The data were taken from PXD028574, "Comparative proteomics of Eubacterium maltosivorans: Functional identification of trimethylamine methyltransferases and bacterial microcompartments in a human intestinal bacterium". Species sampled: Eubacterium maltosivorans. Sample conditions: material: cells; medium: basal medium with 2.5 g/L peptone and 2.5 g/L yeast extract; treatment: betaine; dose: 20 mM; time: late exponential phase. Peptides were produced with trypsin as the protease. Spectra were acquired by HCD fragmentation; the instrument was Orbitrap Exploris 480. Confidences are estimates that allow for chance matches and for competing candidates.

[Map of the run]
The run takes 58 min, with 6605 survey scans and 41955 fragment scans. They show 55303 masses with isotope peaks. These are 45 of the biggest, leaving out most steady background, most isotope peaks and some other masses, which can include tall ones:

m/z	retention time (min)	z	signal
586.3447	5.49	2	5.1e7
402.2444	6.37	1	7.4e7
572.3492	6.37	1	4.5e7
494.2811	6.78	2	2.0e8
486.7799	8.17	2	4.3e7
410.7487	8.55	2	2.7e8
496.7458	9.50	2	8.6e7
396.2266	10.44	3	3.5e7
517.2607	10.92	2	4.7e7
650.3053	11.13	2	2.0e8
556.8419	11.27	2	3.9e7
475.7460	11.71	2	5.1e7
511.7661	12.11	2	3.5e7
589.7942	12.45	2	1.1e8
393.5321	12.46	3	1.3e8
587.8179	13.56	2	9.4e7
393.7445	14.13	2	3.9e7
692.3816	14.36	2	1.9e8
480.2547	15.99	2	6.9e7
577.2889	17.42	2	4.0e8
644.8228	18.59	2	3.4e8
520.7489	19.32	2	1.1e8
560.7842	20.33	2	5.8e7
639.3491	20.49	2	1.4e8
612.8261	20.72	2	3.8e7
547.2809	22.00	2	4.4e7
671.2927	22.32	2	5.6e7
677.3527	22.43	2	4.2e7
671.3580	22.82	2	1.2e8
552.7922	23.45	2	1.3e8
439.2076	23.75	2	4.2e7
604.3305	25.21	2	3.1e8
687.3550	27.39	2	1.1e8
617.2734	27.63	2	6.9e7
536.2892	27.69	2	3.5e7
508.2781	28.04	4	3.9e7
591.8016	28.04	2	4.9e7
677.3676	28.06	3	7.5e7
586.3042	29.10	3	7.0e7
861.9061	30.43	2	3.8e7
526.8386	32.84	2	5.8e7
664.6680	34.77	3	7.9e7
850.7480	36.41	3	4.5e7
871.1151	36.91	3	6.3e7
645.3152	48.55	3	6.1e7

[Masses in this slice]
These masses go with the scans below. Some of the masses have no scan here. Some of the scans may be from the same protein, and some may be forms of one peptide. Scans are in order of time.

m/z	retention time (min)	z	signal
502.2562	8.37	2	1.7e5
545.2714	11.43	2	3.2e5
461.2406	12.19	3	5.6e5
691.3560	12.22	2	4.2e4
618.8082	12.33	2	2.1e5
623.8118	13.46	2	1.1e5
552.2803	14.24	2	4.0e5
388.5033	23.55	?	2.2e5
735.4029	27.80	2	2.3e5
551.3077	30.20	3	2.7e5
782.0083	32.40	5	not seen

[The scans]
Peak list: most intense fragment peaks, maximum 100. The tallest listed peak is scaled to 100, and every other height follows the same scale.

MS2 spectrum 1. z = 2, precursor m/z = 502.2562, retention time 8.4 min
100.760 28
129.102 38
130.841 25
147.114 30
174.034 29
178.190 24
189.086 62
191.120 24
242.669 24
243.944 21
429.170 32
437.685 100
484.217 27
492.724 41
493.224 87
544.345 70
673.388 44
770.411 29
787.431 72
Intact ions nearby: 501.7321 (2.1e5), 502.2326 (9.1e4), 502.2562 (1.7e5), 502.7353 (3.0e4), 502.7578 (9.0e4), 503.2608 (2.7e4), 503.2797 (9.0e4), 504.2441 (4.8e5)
Peaks accounted for: 129.102 is y1-H2O | 147.114 is y1 | 189.086 is a2 | 544.345 is y5 | 673.388 is y6 | 770.411 is y7-NH3 | 787.431 is y7
Call: DTNEGVQIK
Match probability: 99%

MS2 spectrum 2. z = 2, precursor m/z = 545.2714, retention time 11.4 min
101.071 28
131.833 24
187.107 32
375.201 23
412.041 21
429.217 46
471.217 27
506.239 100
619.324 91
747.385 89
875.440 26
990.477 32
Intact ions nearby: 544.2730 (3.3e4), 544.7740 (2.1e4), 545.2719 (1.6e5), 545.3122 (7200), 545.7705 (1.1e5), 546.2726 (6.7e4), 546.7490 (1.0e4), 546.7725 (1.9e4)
Peaks accounted for: 101.071 is imm(Q) | 187.107 is a2 | 375.201 is y3 | 429.217 is y7-H2O^2 | 471.217 is b4 | 506.239 is y4 | 619.324 is y5 | 747.385 is y6 | 875.440 is y7 | 990.477 is y8
Call: VDQQLMAER
Match probability: 99%

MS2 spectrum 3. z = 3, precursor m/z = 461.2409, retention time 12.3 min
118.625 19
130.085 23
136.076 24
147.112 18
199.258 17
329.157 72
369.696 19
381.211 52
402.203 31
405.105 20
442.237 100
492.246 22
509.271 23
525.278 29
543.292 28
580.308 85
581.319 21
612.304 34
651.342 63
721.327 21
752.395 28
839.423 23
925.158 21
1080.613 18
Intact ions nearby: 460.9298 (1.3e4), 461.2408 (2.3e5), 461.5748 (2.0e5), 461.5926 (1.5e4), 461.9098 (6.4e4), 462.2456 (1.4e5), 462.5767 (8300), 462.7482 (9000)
Peaks accounted for: 130.085 is y1-NH3 | 136.076 is imm(Y) | 147.112 is y1 | 329.157 is b3 | 381.211 is y3 | 442.237 is b4 | 492.246 is y4-NH3 | 509.271 is y4 | 525.278 is b5-H2O | 543.292 is b5 | 580.308 is y5 | 612.304 is b6-H2O | 651.342 is y6 | 752.395 is y7 | 839.423 is y8
Call: RGDITSTAAQYAK
Match probability: 99%

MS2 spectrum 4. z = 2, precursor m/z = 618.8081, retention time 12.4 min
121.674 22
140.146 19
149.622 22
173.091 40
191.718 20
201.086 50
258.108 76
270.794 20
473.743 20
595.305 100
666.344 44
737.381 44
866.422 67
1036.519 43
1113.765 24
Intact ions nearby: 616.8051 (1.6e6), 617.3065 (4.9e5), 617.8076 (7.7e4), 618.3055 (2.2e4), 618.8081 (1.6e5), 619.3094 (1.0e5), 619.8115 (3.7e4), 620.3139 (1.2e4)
Peaks accounted for: 173.091 is a2 | 201.086 is b2 | 258.108 is b3 | 595.305 is y5 | 666.344 is y6 | 737.381 is y7 | 866.422 is y8 | 1036.519 is y10
Call: AEGLEAAPTYSK
Match probability: 99%

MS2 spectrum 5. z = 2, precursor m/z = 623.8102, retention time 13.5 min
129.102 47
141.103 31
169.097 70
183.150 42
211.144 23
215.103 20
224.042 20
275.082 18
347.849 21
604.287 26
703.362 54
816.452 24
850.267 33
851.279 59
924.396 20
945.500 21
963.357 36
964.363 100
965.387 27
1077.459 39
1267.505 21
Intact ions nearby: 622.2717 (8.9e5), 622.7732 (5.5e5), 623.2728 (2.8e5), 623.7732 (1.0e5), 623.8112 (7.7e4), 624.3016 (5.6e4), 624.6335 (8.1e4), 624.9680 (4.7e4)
Peaks accounted for: 129.102 is y1-H2O | 215.103 is b2 | 604.287 is y5 | 703.362 is y6 | 816.452 is y7 | 945.500 is y8
Call: VDSEIVENDVK
Match probability: 99%

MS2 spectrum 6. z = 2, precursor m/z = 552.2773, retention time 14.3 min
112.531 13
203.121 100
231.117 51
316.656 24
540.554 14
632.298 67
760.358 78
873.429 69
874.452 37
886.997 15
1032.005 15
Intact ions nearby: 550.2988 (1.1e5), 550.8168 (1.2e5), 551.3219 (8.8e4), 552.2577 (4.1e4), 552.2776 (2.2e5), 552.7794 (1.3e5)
Peaks accounted for: 203.121 is a2 | 231.117 is b2 | 316.656 is y6^2 | 632.298 is y6 | 760.358 is y8 | 873.429 is y9
Call: MVLGAPDTSGR
Match probability: 90%

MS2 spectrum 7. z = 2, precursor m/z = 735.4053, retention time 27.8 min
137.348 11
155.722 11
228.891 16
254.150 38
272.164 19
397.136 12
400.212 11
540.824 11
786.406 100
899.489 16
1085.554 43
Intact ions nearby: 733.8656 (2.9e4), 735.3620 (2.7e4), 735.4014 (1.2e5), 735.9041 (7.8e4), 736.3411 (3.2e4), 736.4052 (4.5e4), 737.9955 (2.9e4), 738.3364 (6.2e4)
Peaks accounted for: 254.150 is b3-H2O | 272.164 is b3 | 786.406 is y8 | 899.489 is y9 | 1085.554 is y11
Call: GTLIGEIPEGSLGAR
Match probability: 90%

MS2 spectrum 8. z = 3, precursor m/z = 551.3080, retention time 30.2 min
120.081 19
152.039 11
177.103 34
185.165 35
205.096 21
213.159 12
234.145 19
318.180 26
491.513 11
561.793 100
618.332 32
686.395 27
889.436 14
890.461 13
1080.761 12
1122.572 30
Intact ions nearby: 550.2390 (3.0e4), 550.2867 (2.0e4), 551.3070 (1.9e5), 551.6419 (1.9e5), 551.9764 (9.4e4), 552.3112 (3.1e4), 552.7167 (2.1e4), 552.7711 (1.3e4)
Peaks accounted for: 120.081 is imm(F) | 177.103 is a2 | 185.165 is internal IV-CO | 205.096 is b2 | 213.159 is internal IV | 234.145 is y2 | 318.180 is b3 | 561.793 is y10^2 | 618.332 is y11^2 | 686.395 is y6 | 1122.572 is y10
Call: GFIVLPSDHPLIESK
Match probability: 90%

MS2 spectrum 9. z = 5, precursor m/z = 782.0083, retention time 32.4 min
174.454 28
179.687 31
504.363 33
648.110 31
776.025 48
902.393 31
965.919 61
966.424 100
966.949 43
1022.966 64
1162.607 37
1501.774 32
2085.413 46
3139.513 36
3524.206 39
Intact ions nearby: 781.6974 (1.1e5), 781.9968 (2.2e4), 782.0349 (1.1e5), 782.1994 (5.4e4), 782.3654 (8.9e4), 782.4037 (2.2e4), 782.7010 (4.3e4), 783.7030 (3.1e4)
Peaks accounted for: -
Call: no peptide assigned

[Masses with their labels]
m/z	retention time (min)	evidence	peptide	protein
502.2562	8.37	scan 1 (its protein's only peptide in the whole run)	DTNEGVQIK	Cobalamin biosynthesis protein CobQ (A0A4P9C4S4) (rests on one peptide)
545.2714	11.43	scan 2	VDQQLMAER	Electron transport complex protein RnfC (A0A4P9C8F2)
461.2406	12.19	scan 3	RGDITSTAAQYAK	pyrF
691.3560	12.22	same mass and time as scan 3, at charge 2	RGDITSTAAQYAK	pyrF
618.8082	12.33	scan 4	AEGLEAAPTYSK	ygfK
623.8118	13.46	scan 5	VDSEIVENDVK	ygfK
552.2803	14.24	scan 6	MVLGAPDTSGR	ygfK
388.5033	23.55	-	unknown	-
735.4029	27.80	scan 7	GTLIGEIPEGSLGAR	Electron transport complex protein RnfC (A0A4P9C8F2)
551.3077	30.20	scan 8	GFIVLPSDHPLIESK	Electron transport complex protein RnfC (A0A4P9C8F2)
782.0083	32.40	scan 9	unknown	-

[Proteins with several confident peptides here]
- Scans 2, 7 and 8: 3 peptides of Electron transport complex protein RnfC (CPZ25_010660, A0A4P9C8F2). These scans cover residues 48-56, 224-238 and 406-420 of its 441 residues.
- Scans 4, 5 and 6: 3 peptides of Putative selenate reductase subunit YgfK (ygfK, A0A2A5TG48). These scans cover residues 588-598, 741-751 and 837-848 of its 998 residues.